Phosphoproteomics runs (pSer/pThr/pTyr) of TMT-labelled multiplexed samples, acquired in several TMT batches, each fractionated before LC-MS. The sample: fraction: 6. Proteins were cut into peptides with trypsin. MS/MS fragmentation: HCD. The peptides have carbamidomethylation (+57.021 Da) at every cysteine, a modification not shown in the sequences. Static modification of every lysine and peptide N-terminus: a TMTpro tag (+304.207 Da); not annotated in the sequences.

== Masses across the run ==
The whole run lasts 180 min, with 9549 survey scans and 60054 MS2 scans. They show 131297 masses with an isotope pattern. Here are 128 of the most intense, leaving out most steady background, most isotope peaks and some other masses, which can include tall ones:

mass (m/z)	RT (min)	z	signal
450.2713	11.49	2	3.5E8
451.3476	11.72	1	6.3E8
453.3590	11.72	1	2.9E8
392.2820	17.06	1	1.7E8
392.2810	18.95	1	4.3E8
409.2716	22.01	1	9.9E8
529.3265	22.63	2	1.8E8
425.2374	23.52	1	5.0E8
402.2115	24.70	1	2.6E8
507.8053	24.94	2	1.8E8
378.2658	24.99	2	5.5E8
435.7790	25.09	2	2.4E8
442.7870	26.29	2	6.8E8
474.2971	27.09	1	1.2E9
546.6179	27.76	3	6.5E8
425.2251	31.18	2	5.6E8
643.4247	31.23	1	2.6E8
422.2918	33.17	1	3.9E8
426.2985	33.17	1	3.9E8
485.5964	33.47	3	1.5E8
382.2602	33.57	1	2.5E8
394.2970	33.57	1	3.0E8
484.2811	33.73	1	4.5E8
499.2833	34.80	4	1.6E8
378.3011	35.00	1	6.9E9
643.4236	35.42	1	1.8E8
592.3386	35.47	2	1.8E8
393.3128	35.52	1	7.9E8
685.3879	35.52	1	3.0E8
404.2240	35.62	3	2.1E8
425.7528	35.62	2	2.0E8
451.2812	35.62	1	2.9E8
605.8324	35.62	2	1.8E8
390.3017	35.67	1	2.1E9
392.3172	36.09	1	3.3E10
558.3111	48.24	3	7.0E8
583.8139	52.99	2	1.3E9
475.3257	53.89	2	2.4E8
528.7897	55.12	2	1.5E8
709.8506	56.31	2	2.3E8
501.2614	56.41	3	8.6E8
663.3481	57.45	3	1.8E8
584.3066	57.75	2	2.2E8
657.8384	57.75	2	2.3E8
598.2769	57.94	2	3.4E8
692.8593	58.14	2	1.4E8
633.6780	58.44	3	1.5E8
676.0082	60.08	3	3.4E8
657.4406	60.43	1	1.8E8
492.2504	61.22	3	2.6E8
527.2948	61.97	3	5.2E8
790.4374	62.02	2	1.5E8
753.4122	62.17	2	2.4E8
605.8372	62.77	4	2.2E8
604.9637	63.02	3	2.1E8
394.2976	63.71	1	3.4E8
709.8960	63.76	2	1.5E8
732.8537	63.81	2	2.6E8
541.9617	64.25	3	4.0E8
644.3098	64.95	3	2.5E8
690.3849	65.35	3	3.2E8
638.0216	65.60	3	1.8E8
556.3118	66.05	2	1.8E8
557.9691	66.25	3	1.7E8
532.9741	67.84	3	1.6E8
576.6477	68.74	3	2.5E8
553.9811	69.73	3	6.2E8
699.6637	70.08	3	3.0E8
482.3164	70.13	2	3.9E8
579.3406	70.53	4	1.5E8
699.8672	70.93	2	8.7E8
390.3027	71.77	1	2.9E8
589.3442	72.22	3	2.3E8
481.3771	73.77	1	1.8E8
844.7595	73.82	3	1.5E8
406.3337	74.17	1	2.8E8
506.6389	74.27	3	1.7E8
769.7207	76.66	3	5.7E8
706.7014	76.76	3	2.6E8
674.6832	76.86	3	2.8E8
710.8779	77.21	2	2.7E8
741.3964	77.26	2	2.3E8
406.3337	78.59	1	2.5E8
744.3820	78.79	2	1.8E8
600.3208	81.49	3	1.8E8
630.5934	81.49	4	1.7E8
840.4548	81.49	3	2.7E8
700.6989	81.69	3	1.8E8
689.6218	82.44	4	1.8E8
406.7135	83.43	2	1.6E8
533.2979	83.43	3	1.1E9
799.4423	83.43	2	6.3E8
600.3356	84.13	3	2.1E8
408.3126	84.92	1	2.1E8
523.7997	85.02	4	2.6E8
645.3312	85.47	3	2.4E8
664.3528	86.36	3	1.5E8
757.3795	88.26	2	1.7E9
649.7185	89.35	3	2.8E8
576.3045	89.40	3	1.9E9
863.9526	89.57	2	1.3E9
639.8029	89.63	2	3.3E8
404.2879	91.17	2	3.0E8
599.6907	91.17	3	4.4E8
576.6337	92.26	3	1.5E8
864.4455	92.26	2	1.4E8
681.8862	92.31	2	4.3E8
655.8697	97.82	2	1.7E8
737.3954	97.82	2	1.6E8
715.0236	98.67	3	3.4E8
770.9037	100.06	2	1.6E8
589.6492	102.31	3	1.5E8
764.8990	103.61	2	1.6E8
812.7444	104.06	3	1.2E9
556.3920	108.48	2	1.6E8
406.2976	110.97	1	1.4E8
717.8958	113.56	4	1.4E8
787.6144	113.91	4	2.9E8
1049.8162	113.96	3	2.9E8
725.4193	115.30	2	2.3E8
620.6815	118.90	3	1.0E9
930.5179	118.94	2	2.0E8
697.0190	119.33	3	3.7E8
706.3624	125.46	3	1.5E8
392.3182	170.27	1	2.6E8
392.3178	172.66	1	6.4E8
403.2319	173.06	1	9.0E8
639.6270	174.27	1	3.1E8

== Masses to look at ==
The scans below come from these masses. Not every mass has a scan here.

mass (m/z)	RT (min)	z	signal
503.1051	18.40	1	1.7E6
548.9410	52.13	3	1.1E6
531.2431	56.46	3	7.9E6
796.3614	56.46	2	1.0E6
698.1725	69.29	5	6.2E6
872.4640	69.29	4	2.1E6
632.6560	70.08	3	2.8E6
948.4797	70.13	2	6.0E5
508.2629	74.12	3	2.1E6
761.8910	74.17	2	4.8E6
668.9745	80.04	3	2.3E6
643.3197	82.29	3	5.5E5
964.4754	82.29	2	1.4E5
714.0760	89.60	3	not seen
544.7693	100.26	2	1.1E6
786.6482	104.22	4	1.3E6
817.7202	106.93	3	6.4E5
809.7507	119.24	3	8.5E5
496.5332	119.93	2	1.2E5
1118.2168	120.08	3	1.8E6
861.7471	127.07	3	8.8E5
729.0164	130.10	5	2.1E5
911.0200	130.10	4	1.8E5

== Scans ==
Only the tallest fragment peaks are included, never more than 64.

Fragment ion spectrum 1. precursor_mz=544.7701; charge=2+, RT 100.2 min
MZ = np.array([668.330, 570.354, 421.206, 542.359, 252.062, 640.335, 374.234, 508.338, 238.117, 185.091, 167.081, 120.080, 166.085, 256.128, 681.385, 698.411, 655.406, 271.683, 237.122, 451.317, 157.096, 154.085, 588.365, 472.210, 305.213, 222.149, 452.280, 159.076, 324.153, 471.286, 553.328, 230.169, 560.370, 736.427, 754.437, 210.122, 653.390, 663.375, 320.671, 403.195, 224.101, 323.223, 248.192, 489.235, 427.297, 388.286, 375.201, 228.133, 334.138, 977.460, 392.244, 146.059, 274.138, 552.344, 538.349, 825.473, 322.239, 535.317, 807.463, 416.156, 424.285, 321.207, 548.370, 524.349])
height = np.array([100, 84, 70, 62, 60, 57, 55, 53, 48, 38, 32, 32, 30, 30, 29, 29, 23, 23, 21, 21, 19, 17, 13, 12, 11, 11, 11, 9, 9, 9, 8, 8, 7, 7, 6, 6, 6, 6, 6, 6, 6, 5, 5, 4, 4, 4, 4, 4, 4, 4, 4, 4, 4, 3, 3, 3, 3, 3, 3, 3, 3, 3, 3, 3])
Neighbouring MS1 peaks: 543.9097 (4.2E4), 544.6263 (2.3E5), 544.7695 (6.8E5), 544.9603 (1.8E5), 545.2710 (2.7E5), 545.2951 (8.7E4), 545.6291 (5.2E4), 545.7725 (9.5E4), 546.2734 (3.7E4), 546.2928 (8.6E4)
Peptide call: S(ph)PVPSAF - 0.99
Peaks accounted for: 166.09 y1 +F; 237.12 y2 +A; 324.15 y3 +S; 421.21 y4 +P; 472.21 b1 +S(ph); 668.33 b3 +PV; 403.20 y4-H2O; 471.29 b2-H3PO4; 570.35 b3-H3PO4; 754.44 b5-H3PO4; 825.47 b6-H3PO4; 640.34 a3; 238.12 int(PSA-H2O); 256.13 int(PSA); 120.08 imm F; 305.21 whole tag

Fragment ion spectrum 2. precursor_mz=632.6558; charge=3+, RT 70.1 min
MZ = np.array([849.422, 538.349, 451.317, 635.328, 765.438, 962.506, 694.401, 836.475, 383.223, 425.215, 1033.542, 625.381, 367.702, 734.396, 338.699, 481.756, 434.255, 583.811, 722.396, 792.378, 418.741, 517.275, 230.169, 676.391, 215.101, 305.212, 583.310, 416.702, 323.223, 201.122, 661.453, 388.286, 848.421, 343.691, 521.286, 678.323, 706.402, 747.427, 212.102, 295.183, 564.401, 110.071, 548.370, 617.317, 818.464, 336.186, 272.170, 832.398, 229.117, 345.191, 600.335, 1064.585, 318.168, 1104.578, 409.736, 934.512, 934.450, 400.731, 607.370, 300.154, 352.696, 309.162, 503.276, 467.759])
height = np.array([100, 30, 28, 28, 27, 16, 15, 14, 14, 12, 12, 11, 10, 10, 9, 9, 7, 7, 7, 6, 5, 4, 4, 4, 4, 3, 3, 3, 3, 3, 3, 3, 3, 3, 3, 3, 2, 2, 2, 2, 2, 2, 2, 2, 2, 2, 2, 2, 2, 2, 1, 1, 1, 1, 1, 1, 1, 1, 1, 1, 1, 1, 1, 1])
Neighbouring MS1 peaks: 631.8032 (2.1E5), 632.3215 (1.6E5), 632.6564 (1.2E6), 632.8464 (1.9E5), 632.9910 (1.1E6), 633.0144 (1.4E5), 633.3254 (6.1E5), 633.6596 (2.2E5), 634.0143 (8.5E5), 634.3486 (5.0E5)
Peptide call: ESNVDIAAS(ph)SSK - 0.95
Peaks accounted for: 451.32 y1 +K; 538.35 y2 +S; 625.38 y3 +S; 792.38 y4 +S(ph); 934.45 y6 +AA; 434.26 b1 +E; 521.29 b2 +S; 635.33 b3 +N; 734.40 b4 +V; 849.42 b5 +D; 962.51 b6 +I; 1033.54 b7 +A; 1104.58 b8 +A; 607.37 y3-H2O; 694.40 y4-H3PO4; 765.44 y5-H3PO4; 383.22 y5-H3PO4^2; 836.48 y6-H3PO4; 418.74 y6-H3PO4^2; 1064.59 y8-H3PO4; 503.28 b2-H2O; 617.32 b3-H2O; 832.40 b5-NH3; 706.40 a4; 934.51 a6; 201.12 int(DI-CO); 215.10 int(VD); 229.12 int(DI); 300.15 int(DIA); 305.21 whole tag

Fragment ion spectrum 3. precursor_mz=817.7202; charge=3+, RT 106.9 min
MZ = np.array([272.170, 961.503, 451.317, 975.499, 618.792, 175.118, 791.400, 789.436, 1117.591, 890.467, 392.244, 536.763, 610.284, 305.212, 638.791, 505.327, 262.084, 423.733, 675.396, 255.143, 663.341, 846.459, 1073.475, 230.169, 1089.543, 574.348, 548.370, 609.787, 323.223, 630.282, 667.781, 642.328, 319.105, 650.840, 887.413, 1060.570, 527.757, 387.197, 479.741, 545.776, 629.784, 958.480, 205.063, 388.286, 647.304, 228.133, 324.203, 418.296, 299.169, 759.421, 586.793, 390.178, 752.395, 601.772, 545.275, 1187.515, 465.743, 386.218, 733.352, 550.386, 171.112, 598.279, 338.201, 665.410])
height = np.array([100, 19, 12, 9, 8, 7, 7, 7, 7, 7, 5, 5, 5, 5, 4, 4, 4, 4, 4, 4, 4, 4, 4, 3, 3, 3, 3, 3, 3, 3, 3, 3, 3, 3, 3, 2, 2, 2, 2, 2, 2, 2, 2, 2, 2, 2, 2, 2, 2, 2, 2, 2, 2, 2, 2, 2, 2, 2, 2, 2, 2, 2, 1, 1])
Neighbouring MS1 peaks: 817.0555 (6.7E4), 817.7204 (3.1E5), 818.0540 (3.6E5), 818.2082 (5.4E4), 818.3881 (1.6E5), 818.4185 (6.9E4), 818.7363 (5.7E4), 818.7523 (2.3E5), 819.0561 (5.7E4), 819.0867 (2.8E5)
Peptide call: SLS(ph)TNGENM(ox)GVAVQYLDPR - 0.85 / SLST(ph)NGENM(ox)GVAVQYLDPR - 0.15
Peaks accounted for (best match): 175.12 y1 +R; 272.17 y2 +P; 387.20 y3 +D; 663.34 y5 +YL; 791.40 y6 +Q; 890.47 y7 +V; 961.50 y8 +A; 1060.57 y9 +V; 1117.59 y10 +G; 392.24 b1 +S; 505.33 b2 +L; 887.41 b5 +S(ph)TN; 1073.48 b7 +GE; 1187.52 b8 +N; 255.14 y2-NH3; 574.35 b3-H3PO4; 675.40 b4-H3PO4; 789.44 b5-H3PO4; 846.46 b6-H3PO4; 975.50 b7-H3PO4; 1089.54 b8-H3PO4; 171.11 int(VA); 205.06 int(M(ox)G); 228.13 int(VQ); 262.08 int(NM(ox)); 299.17 int(AVQ); 319.11 int(NM(ox)G); 305.21 whole tag

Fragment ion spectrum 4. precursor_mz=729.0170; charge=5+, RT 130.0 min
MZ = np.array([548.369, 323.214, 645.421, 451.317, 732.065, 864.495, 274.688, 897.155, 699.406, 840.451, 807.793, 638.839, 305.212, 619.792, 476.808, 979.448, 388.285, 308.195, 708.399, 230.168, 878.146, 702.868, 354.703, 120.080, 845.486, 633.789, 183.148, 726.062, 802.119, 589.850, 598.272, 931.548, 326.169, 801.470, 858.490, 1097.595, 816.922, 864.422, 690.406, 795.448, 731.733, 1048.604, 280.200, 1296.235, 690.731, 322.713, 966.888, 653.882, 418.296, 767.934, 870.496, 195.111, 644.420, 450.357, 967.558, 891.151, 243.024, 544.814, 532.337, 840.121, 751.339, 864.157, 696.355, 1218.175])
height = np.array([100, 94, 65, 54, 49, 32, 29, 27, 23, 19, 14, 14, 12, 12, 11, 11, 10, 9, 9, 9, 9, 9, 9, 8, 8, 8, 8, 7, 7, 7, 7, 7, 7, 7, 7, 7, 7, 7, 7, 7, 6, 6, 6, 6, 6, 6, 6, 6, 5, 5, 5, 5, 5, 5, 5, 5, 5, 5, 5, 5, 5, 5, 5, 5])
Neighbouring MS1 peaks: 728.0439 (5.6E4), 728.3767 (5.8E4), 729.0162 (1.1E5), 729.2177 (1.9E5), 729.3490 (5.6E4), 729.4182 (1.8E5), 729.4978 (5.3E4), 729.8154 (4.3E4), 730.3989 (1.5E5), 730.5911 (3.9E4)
Peptide call: SKGS(ph)LDQLDEKPLDLGPPLPPK - 0.65 / S(ph)KGSLDQLDEKPLDLGPPLPPK - 0.30
Peaks accounted for (best match): 451.32 y1 +K; 548.37 y2 +P; 274.69 y2^2; 645.42 y3 +P; 323.21 y3^2; 476.81 y6^2 +PPL; 638.84 b6^2; 702.87 b7^2 +Q; 816.92 b9^2 +LD; 1097.60 b11^2 +EK; 732.07 b11^3; 840.45 b14^3 +PLD; 878.15 b15^3 +L; 897.16 b16^3 +G; 532.34 b5-H3PO4^2; 589.85 b6-H3PO4^2; 653.88 b7-H3PO4^2; 767.93 b9-H3PO4^2; 1048.60 b11-H3PO4^2; 1296.24 b16-H3PO4^2; 195.11 int(PP); 308.20 int(PPL); 326.17 int(PLD); 305.21 whole tag

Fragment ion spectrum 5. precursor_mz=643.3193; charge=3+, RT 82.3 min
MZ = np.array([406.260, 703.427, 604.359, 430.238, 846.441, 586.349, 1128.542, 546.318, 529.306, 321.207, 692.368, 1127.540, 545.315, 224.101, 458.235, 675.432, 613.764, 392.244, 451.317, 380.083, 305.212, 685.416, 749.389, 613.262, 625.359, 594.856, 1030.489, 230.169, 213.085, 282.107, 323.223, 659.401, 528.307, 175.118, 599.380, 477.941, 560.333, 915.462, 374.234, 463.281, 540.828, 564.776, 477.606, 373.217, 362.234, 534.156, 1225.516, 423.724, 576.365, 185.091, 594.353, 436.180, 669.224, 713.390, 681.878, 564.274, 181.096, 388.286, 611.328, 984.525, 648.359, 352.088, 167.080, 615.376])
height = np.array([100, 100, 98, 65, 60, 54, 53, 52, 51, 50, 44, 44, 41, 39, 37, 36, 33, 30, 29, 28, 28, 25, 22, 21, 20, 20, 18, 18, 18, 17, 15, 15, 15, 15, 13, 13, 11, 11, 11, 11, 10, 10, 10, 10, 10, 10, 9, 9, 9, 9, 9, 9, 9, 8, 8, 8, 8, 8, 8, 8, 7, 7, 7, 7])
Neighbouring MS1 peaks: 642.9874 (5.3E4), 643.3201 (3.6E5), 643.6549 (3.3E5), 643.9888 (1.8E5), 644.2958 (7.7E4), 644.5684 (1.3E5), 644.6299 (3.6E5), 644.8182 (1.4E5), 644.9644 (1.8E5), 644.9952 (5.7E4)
Peptide call: TPTVPDS(ph)PGYVGPTR - 0.99
Peaks accounted for: 175.12 y1 +R; 373.22 y3 +PT; 430.24 y4 +G; 529.31 y5 +V; 692.37 y6 +Y; 749.39 y7 +G; 846.44 y8 +P; 423.72 y8^2; 1225.52 y11 +PDS(ph); 613.26 y11^2; 406.26 b1 +T; 604.36 b3 +PT; 703.43 b4 +V; 915.46 y9-H3PO4; 458.24 y9-H3PO4^2; 1030.49 y10-H3PO4; 1127.54 y11-H3PO4; 564.27 y11-H3PO4^2; 586.35 b3-H2O; 685.42 b4-H2O; 984.53 b7-H3PO4; 576.37 a3; 675.43 a4; 185.09 int(PD-CO); 213.09 int(PD); 380.08 int(PDS(ph)); 534.16 int(PDS(ph)PG); 305.21 whole tag; 564.78 y11-H3PO4^2 iso1; 1128.54 y11-H3PO4 iso1

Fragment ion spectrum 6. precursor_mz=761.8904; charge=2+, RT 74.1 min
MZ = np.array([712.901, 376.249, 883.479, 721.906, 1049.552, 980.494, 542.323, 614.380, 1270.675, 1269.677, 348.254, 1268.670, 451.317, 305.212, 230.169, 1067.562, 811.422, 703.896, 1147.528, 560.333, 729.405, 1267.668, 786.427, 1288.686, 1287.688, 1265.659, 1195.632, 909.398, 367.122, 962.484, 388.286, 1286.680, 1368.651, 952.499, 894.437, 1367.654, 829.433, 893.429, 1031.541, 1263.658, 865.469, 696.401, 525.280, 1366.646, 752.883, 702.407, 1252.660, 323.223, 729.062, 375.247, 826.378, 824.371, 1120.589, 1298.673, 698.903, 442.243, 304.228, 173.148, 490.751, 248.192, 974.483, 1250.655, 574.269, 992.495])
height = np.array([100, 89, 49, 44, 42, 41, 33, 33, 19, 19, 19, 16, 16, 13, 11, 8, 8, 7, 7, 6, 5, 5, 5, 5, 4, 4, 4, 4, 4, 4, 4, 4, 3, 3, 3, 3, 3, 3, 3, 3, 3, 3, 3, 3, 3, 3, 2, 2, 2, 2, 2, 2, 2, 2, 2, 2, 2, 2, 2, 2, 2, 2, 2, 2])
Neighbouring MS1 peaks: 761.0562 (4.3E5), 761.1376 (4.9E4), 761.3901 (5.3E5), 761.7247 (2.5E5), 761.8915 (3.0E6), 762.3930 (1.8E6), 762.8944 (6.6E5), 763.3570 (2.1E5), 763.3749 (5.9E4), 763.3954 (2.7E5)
Peptide call: APS(ph)PGDYK - 0.99
Peaks accounted for: 451.32 y1 +K; 614.38 y2 +Y; 729.41 y3 +D; 786.43 y4 +G; 883.48 y5 +P; 442.24 y5^2; 1147.53 y7 +PS(ph); 574.27 y7^2; 376.25 b1 +A; 909.40 b6; 865.47 y5-H2O; 952.50 y6-H3PO4; 1049.55 y7-H3PO4; 525.28 y7-H3PO4^2; 542.32 b3-H3PO4; 696.40 b5-H3PO4; 811.42 b6-H3PO4; 974.48 b7-H3PO4; 348.25 a1; 712.90 precursor-H3PO4^2; 752.88 precursor-H2O^2; 305.21 whole tag

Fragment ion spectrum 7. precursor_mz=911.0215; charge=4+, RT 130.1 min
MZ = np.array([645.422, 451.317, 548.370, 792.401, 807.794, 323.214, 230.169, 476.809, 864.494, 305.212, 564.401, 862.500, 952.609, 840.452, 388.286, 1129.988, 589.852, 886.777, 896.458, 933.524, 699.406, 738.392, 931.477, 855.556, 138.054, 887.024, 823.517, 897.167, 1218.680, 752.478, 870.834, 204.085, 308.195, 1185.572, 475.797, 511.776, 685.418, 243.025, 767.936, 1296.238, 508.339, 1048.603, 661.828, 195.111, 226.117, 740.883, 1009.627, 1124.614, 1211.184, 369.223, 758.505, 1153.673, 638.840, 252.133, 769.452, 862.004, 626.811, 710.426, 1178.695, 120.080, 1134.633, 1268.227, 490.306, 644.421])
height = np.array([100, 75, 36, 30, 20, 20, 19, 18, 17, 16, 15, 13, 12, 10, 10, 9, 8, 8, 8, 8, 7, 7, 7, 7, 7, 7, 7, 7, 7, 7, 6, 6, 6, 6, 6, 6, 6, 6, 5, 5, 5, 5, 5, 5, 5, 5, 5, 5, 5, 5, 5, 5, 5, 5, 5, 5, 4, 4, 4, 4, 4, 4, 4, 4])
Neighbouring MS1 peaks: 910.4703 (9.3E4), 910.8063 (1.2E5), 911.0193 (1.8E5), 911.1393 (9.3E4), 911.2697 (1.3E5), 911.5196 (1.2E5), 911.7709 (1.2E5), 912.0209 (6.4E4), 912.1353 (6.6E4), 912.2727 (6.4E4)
Peptide call: SKGS(ph)LDQLDEKPLDLGPPLPPK - 0.60 / S(ph)KGSLDQLDEKPLDLGPPLPPK - 0.35
Peaks accounted for (best match): 451.32 y1 +K; 548.37 y2 +P; 645.42 y3 +P; 323.21 y3^2; 758.51 y4 +L; 855.56 y5 +P; 952.61 y6 +P; 476.81 y6^2; 1009.63 y7 +G; 638.84 b6^2; 840.45 b14^3; 475.80 b4-H3PO4^2; 1178.70 b6-H3PO4; 589.85 b6-H3PO4^2; 710.43 b8-H3PO4^2; 767.94 b9-H3PO4^2; 1048.60 b11-H3PO4^2; 1153.67 b13-H3PO4^2; 1211.18 b14-H3PO4^2; 1296.24 b16-H3PO4^2; 195.11 int(PP); 252.13 int(GPP); 308.20 int(PPL); 305.21 whole tag

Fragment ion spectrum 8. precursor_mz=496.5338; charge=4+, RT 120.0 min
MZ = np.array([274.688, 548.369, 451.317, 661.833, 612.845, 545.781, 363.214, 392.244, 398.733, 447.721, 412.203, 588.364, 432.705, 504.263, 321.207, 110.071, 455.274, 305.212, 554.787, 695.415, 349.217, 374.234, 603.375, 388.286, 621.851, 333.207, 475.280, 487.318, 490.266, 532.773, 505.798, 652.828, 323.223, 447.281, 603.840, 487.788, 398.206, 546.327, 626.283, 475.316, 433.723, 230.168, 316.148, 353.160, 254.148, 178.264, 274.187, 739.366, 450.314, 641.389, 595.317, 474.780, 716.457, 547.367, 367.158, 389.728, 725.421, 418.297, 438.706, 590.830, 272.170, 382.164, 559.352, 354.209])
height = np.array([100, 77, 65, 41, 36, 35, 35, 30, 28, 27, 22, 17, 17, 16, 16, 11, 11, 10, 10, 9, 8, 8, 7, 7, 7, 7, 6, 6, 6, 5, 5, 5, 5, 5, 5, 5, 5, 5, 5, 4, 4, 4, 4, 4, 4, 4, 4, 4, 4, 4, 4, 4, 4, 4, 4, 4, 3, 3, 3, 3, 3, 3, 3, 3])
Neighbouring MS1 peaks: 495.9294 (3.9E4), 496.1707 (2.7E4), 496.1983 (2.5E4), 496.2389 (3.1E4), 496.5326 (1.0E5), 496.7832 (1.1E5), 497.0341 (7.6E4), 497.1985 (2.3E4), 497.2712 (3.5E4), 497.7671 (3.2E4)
Peptide call: TS(ph)LHALTVDLPK - 0.50 / T(ph)SLHALTVDLPK - 0.45
Peaks accounted for (best match): 451.32 y1 +K; 548.37 y2 +P; 274.69 y2^2; 412.20 b4^2; 447.72 b5^2 +A; 504.26 b6^2 +L; 554.79 b7^2 +T; 661.83 b9^2 +VD; 475.28 b2-H3PO4; 588.36 b3-H3PO4; 725.42 b4-H3PO4; 363.21 b4-H3PO4^2; 398.73 b5-H3PO4^2; 455.27 b6-H3PO4^2; 505.80 b7-H3PO4^2; 545.78 b7-H2O^2; 595.32 b8-H2O^2; 612.85 b9-H3PO4^2; 652.83 b9-H2O^2; 316.15 int(TVD); 110.07 imm H; 305.21 whole tag

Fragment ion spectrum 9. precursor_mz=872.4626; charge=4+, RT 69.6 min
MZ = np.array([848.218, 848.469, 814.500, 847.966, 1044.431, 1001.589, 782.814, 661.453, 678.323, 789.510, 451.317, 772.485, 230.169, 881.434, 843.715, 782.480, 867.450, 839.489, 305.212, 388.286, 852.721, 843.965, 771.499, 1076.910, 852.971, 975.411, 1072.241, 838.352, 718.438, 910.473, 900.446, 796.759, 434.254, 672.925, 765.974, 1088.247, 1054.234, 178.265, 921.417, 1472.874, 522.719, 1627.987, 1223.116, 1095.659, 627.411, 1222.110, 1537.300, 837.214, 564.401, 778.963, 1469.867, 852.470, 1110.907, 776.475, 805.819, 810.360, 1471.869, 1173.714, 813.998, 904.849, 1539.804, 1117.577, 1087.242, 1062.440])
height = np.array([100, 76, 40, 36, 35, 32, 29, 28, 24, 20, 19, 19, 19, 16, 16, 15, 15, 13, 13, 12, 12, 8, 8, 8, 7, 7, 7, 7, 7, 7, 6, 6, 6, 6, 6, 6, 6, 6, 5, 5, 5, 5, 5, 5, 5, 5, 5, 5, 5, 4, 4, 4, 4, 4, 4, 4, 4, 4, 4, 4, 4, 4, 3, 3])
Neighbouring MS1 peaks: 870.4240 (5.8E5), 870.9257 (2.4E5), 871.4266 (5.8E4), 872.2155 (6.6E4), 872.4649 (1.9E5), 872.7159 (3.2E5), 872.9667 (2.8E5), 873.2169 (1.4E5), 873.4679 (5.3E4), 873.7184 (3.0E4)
Peptide call: EEDCHS(ph)PTSKPPKPDQPLK - 0.90
Peaks accounted for: 451.32 y1 +K; 564.40 y2 +L; 661.45 y3 +P; 789.51 y4 +Q; 1001.59 y6 +PD; 765.97 y8^2 +PK; 1627.99 y9 +P; 814.50 y9^2; 782.48 y13^3; 434.25 b1 +E; 678.32 b3 +ED; 838.35 b4 +C; 975.41 b5 +H; 771.50 y4-H2O; 772.49 y4-NH3; 1044.43 b6-H3PO4; 522.72 b6-H3PO4^2; 881.43 b10-H3PO4^2; 921.42 b10-H2O^2; 810.36 a4; 847.97 precursor-H3PO4^4; 627.41 int(KPP); 718.44 int(PTSK); 839.49 int(PPKPD); 305.21 whole tag; 782.81 y13^3 iso1; 848.22 precursor-H3PO4^4 iso1; 848.47 precursor-H3PO4^4 iso2

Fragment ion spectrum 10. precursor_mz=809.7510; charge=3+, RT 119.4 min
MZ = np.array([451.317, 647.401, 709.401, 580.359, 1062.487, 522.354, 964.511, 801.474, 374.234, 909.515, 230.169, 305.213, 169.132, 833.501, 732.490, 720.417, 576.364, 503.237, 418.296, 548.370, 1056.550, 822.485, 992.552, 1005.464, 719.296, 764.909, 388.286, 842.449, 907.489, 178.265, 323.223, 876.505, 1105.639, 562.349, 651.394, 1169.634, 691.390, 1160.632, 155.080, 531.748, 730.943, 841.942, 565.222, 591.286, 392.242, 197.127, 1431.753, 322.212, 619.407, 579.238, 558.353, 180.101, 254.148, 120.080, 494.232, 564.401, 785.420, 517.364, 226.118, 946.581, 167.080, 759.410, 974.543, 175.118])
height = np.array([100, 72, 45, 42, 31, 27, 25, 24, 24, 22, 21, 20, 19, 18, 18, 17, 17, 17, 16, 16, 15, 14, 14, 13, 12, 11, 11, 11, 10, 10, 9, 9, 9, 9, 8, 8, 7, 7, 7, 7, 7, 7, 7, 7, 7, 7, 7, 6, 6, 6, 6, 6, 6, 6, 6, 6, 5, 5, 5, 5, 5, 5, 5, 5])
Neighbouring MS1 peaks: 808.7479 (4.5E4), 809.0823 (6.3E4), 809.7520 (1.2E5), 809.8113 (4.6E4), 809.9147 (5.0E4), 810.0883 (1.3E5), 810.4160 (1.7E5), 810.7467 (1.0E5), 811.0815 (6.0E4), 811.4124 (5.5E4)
Peptide call: S(ph)PPPGNAGPVIM(ox)SLEEK - 0.50 / S(ph)PPPGNAGPVIM(ox)SIEEK - 0.50
Peaks accounted for (best match): 451.32 y1 +K; 580.36 y2 +E; 709.40 y3 +E; 822.49 y4 +L; 909.52 y5 +S; 1056.55 y6 +M(ox); 1169.63 y7 +I; 1005.46 b7; 1062.49 b8 +G; 562.35 y2-H2O; 691.39 y3-H2O; 992.55 y6-CH4SO; 1105.64 y7-CH4SO; 907.49 b7-H3PO4; 964.51 b8-H3PO4; 1160.63 b10-H3PO4; 226.12 int(AGP); 254.15 int(GPV); 494.23 int(PPGNAG); 305.21 whole tag

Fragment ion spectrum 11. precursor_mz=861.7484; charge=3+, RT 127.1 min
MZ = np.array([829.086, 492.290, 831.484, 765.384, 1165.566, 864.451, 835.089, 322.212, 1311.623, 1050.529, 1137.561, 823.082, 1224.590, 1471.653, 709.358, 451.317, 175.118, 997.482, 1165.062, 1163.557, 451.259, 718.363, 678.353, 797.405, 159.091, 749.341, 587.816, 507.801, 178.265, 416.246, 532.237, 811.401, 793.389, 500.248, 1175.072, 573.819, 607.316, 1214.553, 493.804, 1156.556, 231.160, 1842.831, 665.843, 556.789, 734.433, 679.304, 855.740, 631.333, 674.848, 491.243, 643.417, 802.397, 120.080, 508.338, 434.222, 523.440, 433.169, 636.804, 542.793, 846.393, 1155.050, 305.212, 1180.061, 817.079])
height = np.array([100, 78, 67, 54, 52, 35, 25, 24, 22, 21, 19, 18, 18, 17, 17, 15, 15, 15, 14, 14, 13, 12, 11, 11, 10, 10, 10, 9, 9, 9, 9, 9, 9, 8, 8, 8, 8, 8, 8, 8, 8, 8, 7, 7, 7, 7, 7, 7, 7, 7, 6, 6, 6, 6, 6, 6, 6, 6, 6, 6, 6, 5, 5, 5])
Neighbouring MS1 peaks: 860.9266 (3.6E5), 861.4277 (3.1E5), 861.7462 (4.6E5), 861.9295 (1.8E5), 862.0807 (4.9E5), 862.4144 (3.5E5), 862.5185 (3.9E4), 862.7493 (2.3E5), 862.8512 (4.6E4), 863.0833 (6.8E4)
Peptide call: RLS(ph)GSNLCSSSWVSADGFLR - 0.95
Peaks accounted for: 175.12 y1 +R; 492.29 y4 +GFL; 607.32 y5 +D; 678.35 y6 +A; 765.38 y7 +S; 864.45 y8 +V; 1050.53 y9 +W; 1137.56 y10 +S; 1224.59 y11 +S; 1311.62 y12 +S; 1471.65 y13 +C; 1842.83 y17; 231.16 b1^2 +R; 500.25 b6^2; 556.79 b7^2 +L; 636.80 b8^2 +C; 643.42 b3-H3PO4; 322.21 b3-H3PO4^2; 434.22 b5-H2O^2; 451.26 b6-H3PO4^2; 491.24 b6-H2O^2; 507.80 b7-H3PO4^2; 587.82 b8-H3PO4^2; 631.33 b9-H3PO4^2; 674.85 b10-H3PO4^2; 718.36 b11-H3PO4^2; 811.40 b12-H3PO4^2; 997.48 b16-H3PO4^2; 829.09 precursor-H3PO4^3; 855.74 precursor-H2O^3; 120.08 imm F; 159.09 imm W; 305.21 whole tag

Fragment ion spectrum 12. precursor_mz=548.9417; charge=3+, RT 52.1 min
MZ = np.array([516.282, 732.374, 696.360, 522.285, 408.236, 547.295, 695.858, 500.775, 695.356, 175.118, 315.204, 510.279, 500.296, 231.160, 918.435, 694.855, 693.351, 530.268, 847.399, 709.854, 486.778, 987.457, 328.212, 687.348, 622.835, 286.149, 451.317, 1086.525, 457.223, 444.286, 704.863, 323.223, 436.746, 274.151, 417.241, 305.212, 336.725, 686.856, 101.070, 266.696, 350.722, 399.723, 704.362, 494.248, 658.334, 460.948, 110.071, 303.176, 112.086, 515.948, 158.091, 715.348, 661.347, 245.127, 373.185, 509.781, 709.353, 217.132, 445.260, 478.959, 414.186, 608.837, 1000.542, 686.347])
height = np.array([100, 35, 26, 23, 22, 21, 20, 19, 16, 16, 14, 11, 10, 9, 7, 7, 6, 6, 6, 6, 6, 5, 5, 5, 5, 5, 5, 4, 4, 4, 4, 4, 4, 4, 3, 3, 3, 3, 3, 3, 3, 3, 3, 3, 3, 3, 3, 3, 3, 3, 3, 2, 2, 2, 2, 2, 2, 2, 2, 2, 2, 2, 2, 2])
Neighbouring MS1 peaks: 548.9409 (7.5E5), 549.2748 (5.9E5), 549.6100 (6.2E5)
Peptide call: RVS(ph)ADGQPFQR - 0.99
Peaks accounted for: 175.12 y1 +R; 303.18 y2 +Q; 547.30 y4 +PF; 274.15 y4^2; 732.37 y6 +GQ; 847.40 y7 +D; 918.44 y8 +A; 231.16 b1^2 +R; 457.22 b5^2; 158.09 y1-NH3; 286.15 y2-NH3; 530.27 y4-NH3; 715.35 y6-NH3; 987.46 y9-H3PO4; 1086.53 y10-H3PO4; 315.20 b3-H3PO4^2; 350.72 b4-H3PO4^2; 408.24 b5-H3PO4^2; 436.75 b6-H3PO4^2; 1000.54 b7-H3PO4; 500.78 b7-H3PO4^2; 622.84 b9-H3PO4^2; 516.28 precursor-H3PO4^3; 217.13 int(PF-CO); 245.13 int(PF); 373.19 int(QPF); 101.07 imm Q; 112.09 imm R-NH3; 305.21 whole tag

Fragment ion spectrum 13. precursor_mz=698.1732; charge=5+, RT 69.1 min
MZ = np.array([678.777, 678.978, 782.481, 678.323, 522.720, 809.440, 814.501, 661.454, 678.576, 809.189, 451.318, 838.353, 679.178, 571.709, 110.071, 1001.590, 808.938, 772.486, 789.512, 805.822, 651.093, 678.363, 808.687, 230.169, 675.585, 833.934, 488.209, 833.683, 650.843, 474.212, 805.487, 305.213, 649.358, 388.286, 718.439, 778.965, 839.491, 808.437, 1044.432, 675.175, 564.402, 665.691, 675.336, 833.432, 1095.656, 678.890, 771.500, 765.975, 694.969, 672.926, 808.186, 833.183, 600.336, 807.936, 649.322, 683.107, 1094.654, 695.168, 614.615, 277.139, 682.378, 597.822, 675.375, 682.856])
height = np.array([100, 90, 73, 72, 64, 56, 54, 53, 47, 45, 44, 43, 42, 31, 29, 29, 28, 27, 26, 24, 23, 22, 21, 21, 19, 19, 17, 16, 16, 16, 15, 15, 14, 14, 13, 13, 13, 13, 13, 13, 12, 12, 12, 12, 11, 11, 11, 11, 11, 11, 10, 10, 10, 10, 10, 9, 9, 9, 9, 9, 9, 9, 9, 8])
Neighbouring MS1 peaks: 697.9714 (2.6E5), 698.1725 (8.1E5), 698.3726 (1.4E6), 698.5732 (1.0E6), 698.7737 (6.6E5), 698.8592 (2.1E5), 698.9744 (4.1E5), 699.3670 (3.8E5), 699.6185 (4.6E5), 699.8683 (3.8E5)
The same neutral mass as scan 9, at another charge. The peaks in common include that scan's y1, y2, y3, y4, y6, y8^2, y9^2 and y13^3.
Peptide call: EEDCHS(ph)PTSKPPKPDQPLK - 0.99
Peaks accounted for: 451.32 y1 +K; 564.40 y2 +L; 661.45 y3 +P; 789.51 y4 +Q; 1001.59 y6 +PD; 765.98 y8^2 +PK; 814.50 y9^2 +P; 782.48 y13^3; 678.32 b3 +EED; 838.35 b4 +C; 488.21 b5^2 +H; 571.71 b6^2 +S(ph); 771.50 y4-H2O; 772.49 y4-NH3; 1044.43 b6-H3PO4; 522.72 b6-H3PO4^2; 678.58 precursor-H3PO4^5; 718.44 int(PTSK); 839.49 int(PPKPD); 110.07 imm H; 305.21 whole tag; 678.78 precursor-H3PO4^5 iso1; 678.98 precursor-H3PO4^5 iso2; 679.18 precursor-H3PO4^5 iso3

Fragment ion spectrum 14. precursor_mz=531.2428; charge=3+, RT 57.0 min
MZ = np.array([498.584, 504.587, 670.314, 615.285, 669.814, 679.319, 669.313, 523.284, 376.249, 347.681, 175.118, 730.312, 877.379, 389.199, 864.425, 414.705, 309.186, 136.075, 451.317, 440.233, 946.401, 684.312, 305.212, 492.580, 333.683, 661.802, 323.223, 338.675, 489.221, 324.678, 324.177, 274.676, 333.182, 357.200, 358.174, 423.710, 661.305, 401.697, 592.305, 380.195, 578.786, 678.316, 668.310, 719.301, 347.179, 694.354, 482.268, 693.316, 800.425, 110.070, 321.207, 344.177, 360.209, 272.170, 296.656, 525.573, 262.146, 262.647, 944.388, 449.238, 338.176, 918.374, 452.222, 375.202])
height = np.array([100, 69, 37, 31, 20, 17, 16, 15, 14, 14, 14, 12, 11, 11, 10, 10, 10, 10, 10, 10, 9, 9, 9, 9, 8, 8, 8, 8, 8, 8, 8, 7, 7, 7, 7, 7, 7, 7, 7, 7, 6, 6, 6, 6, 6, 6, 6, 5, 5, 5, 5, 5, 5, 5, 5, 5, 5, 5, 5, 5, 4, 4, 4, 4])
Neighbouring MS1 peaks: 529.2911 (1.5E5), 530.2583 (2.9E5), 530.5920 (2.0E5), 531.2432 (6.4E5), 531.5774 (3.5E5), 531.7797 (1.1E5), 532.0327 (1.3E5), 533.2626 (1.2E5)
Peptide call: SRS(ph)FDYNYR - 0.95 / S(ph)RSFDYNYR - 0.05
Peaks accounted for (best match): 175.12 y1 +R; 452.22 y3 +NY; 615.29 y4 +Y; 730.31 y5 +D; 877.38 y6 +F; 274.68 b2^2 +SR; 358.17 b3^2 +S(ph); 489.22 b5^2 +FD; 946.40 y7-H3PO4; 309.19 b3-H3PO4^2; 440.23 b5-H3PO4^2; 578.79 b7-H3PO4^2; 498.58 precursor-H3PO4^3; 136.08 imm Y; 305.21 whole tag

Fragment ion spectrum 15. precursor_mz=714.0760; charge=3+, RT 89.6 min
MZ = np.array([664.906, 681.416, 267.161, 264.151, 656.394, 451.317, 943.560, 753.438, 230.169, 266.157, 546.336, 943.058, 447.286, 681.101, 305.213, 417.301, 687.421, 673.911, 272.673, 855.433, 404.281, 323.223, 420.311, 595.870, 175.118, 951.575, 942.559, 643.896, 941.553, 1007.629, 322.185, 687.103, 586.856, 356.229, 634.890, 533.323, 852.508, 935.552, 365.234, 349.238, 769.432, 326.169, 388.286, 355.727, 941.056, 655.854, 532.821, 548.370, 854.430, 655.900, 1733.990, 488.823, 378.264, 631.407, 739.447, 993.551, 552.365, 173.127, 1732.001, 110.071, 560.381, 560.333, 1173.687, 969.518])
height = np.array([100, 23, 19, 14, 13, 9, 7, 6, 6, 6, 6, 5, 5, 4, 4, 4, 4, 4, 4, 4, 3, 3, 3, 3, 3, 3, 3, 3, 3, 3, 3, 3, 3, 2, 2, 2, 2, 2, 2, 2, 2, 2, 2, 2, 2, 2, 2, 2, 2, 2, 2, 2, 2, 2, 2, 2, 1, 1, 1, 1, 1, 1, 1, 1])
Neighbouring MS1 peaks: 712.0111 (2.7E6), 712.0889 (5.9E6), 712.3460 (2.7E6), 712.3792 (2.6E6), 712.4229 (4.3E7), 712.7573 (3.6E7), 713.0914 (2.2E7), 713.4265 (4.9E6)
Peptide call: GKLS(ph)DVVSSQK - 0.85 / something else - 0.15
Peaks accounted for: 451.32 y1 +K; 753.44 y4 +SSQ; 852.51 y5 +V; 951.58 y6 +V; 488.82 b4-H3PO4^2; 546.34 b5-H3PO4^2; 595.87 b6-H3PO4^2; 681.42 precursor-H3PO4^3; 305.21 whole tag

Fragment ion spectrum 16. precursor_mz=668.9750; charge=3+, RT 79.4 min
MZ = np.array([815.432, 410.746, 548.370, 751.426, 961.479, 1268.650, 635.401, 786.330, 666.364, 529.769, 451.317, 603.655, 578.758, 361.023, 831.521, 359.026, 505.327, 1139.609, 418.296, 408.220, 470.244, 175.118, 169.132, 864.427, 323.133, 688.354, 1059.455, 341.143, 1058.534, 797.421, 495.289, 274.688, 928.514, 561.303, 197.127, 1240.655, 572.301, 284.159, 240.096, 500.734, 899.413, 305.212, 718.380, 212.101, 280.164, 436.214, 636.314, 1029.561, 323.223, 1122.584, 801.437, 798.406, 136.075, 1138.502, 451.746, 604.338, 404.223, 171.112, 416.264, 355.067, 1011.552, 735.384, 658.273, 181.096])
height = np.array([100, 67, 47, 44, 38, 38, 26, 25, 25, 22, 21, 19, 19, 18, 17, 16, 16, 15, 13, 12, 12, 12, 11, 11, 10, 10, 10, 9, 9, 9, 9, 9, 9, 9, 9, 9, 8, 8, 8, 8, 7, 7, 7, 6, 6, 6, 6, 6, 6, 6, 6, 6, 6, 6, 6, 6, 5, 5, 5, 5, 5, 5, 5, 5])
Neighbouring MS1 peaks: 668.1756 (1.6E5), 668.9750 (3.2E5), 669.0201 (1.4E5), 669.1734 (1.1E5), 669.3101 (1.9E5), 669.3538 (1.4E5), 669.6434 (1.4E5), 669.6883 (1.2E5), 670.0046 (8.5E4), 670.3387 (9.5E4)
Peptide call: ISYT(ph)PPES(ph)PVASHR - 0.99
Peaks accounted for: 175.12 y1 +R; 470.24 y4 +ASH; 666.36 y6 +PV; 1059.46 y9 +PES(ph); 578.76 y10^2 +P; 418.30 b1 +I; 505.33 b2 +S; 735.38 y7-H3PO4; 864.43 y8-H3PO4; 961.48 y9-H3PO4; 1058.53 y10-H3PO4; 1138.50 y10-H2O; 529.77 y10-H3PO4^2; 751.43 b4-H3PO4; 636.31 precursor-H3PO4^3; 136.08 imm Y; 305.21 whole tag

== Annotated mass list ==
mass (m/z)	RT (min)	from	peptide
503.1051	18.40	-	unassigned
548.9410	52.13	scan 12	RVS(ph)ADGQPFQR
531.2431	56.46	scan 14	SRS(ph)FDYNYR (site uncertain)
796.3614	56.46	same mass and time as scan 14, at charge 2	SRS(ph)FDYNYR (site uncertain)
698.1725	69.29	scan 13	EEDCHS(ph)PTSKPPKPDQPLK
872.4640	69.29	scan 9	EEDCHS(ph)PTSKPPKPDQPLK
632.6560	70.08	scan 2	ESNVDIAAS(ph)SSK
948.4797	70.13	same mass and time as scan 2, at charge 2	ESNVDIAAS(ph)SSK
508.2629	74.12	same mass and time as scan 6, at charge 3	APS(ph)PGDYK
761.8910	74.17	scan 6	APS(ph)PGDYK
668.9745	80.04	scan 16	ISYT(ph)PPES(ph)PVASHR
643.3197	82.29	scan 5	TPTVPDS(ph)PGYVGPTR
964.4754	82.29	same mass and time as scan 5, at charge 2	TPTVPDS(ph)PGYVGPTR
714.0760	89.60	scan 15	GKLS(ph)DVVSSQK
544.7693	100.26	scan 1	S(ph)PVPSAF
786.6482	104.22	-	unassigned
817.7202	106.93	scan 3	SLS(ph)TNGENM(ox)GVAVQYLDPR (site uncertain)
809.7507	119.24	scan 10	S(ph)PPPGNAGPVIM(ox)SLEEK (I or L uncertain)
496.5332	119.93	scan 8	TS(ph)LHALTVDLPK (site uncertain)
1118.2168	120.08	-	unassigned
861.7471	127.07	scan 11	RLS(ph)GSNLCSSSWVSADGFLR
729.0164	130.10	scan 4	SKGS(ph)LDQLDEKPLDLGPPLPPK (site uncertain)
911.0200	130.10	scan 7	SKGS(ph)LDQLDEKPLDLGPPLPPK (site uncertain)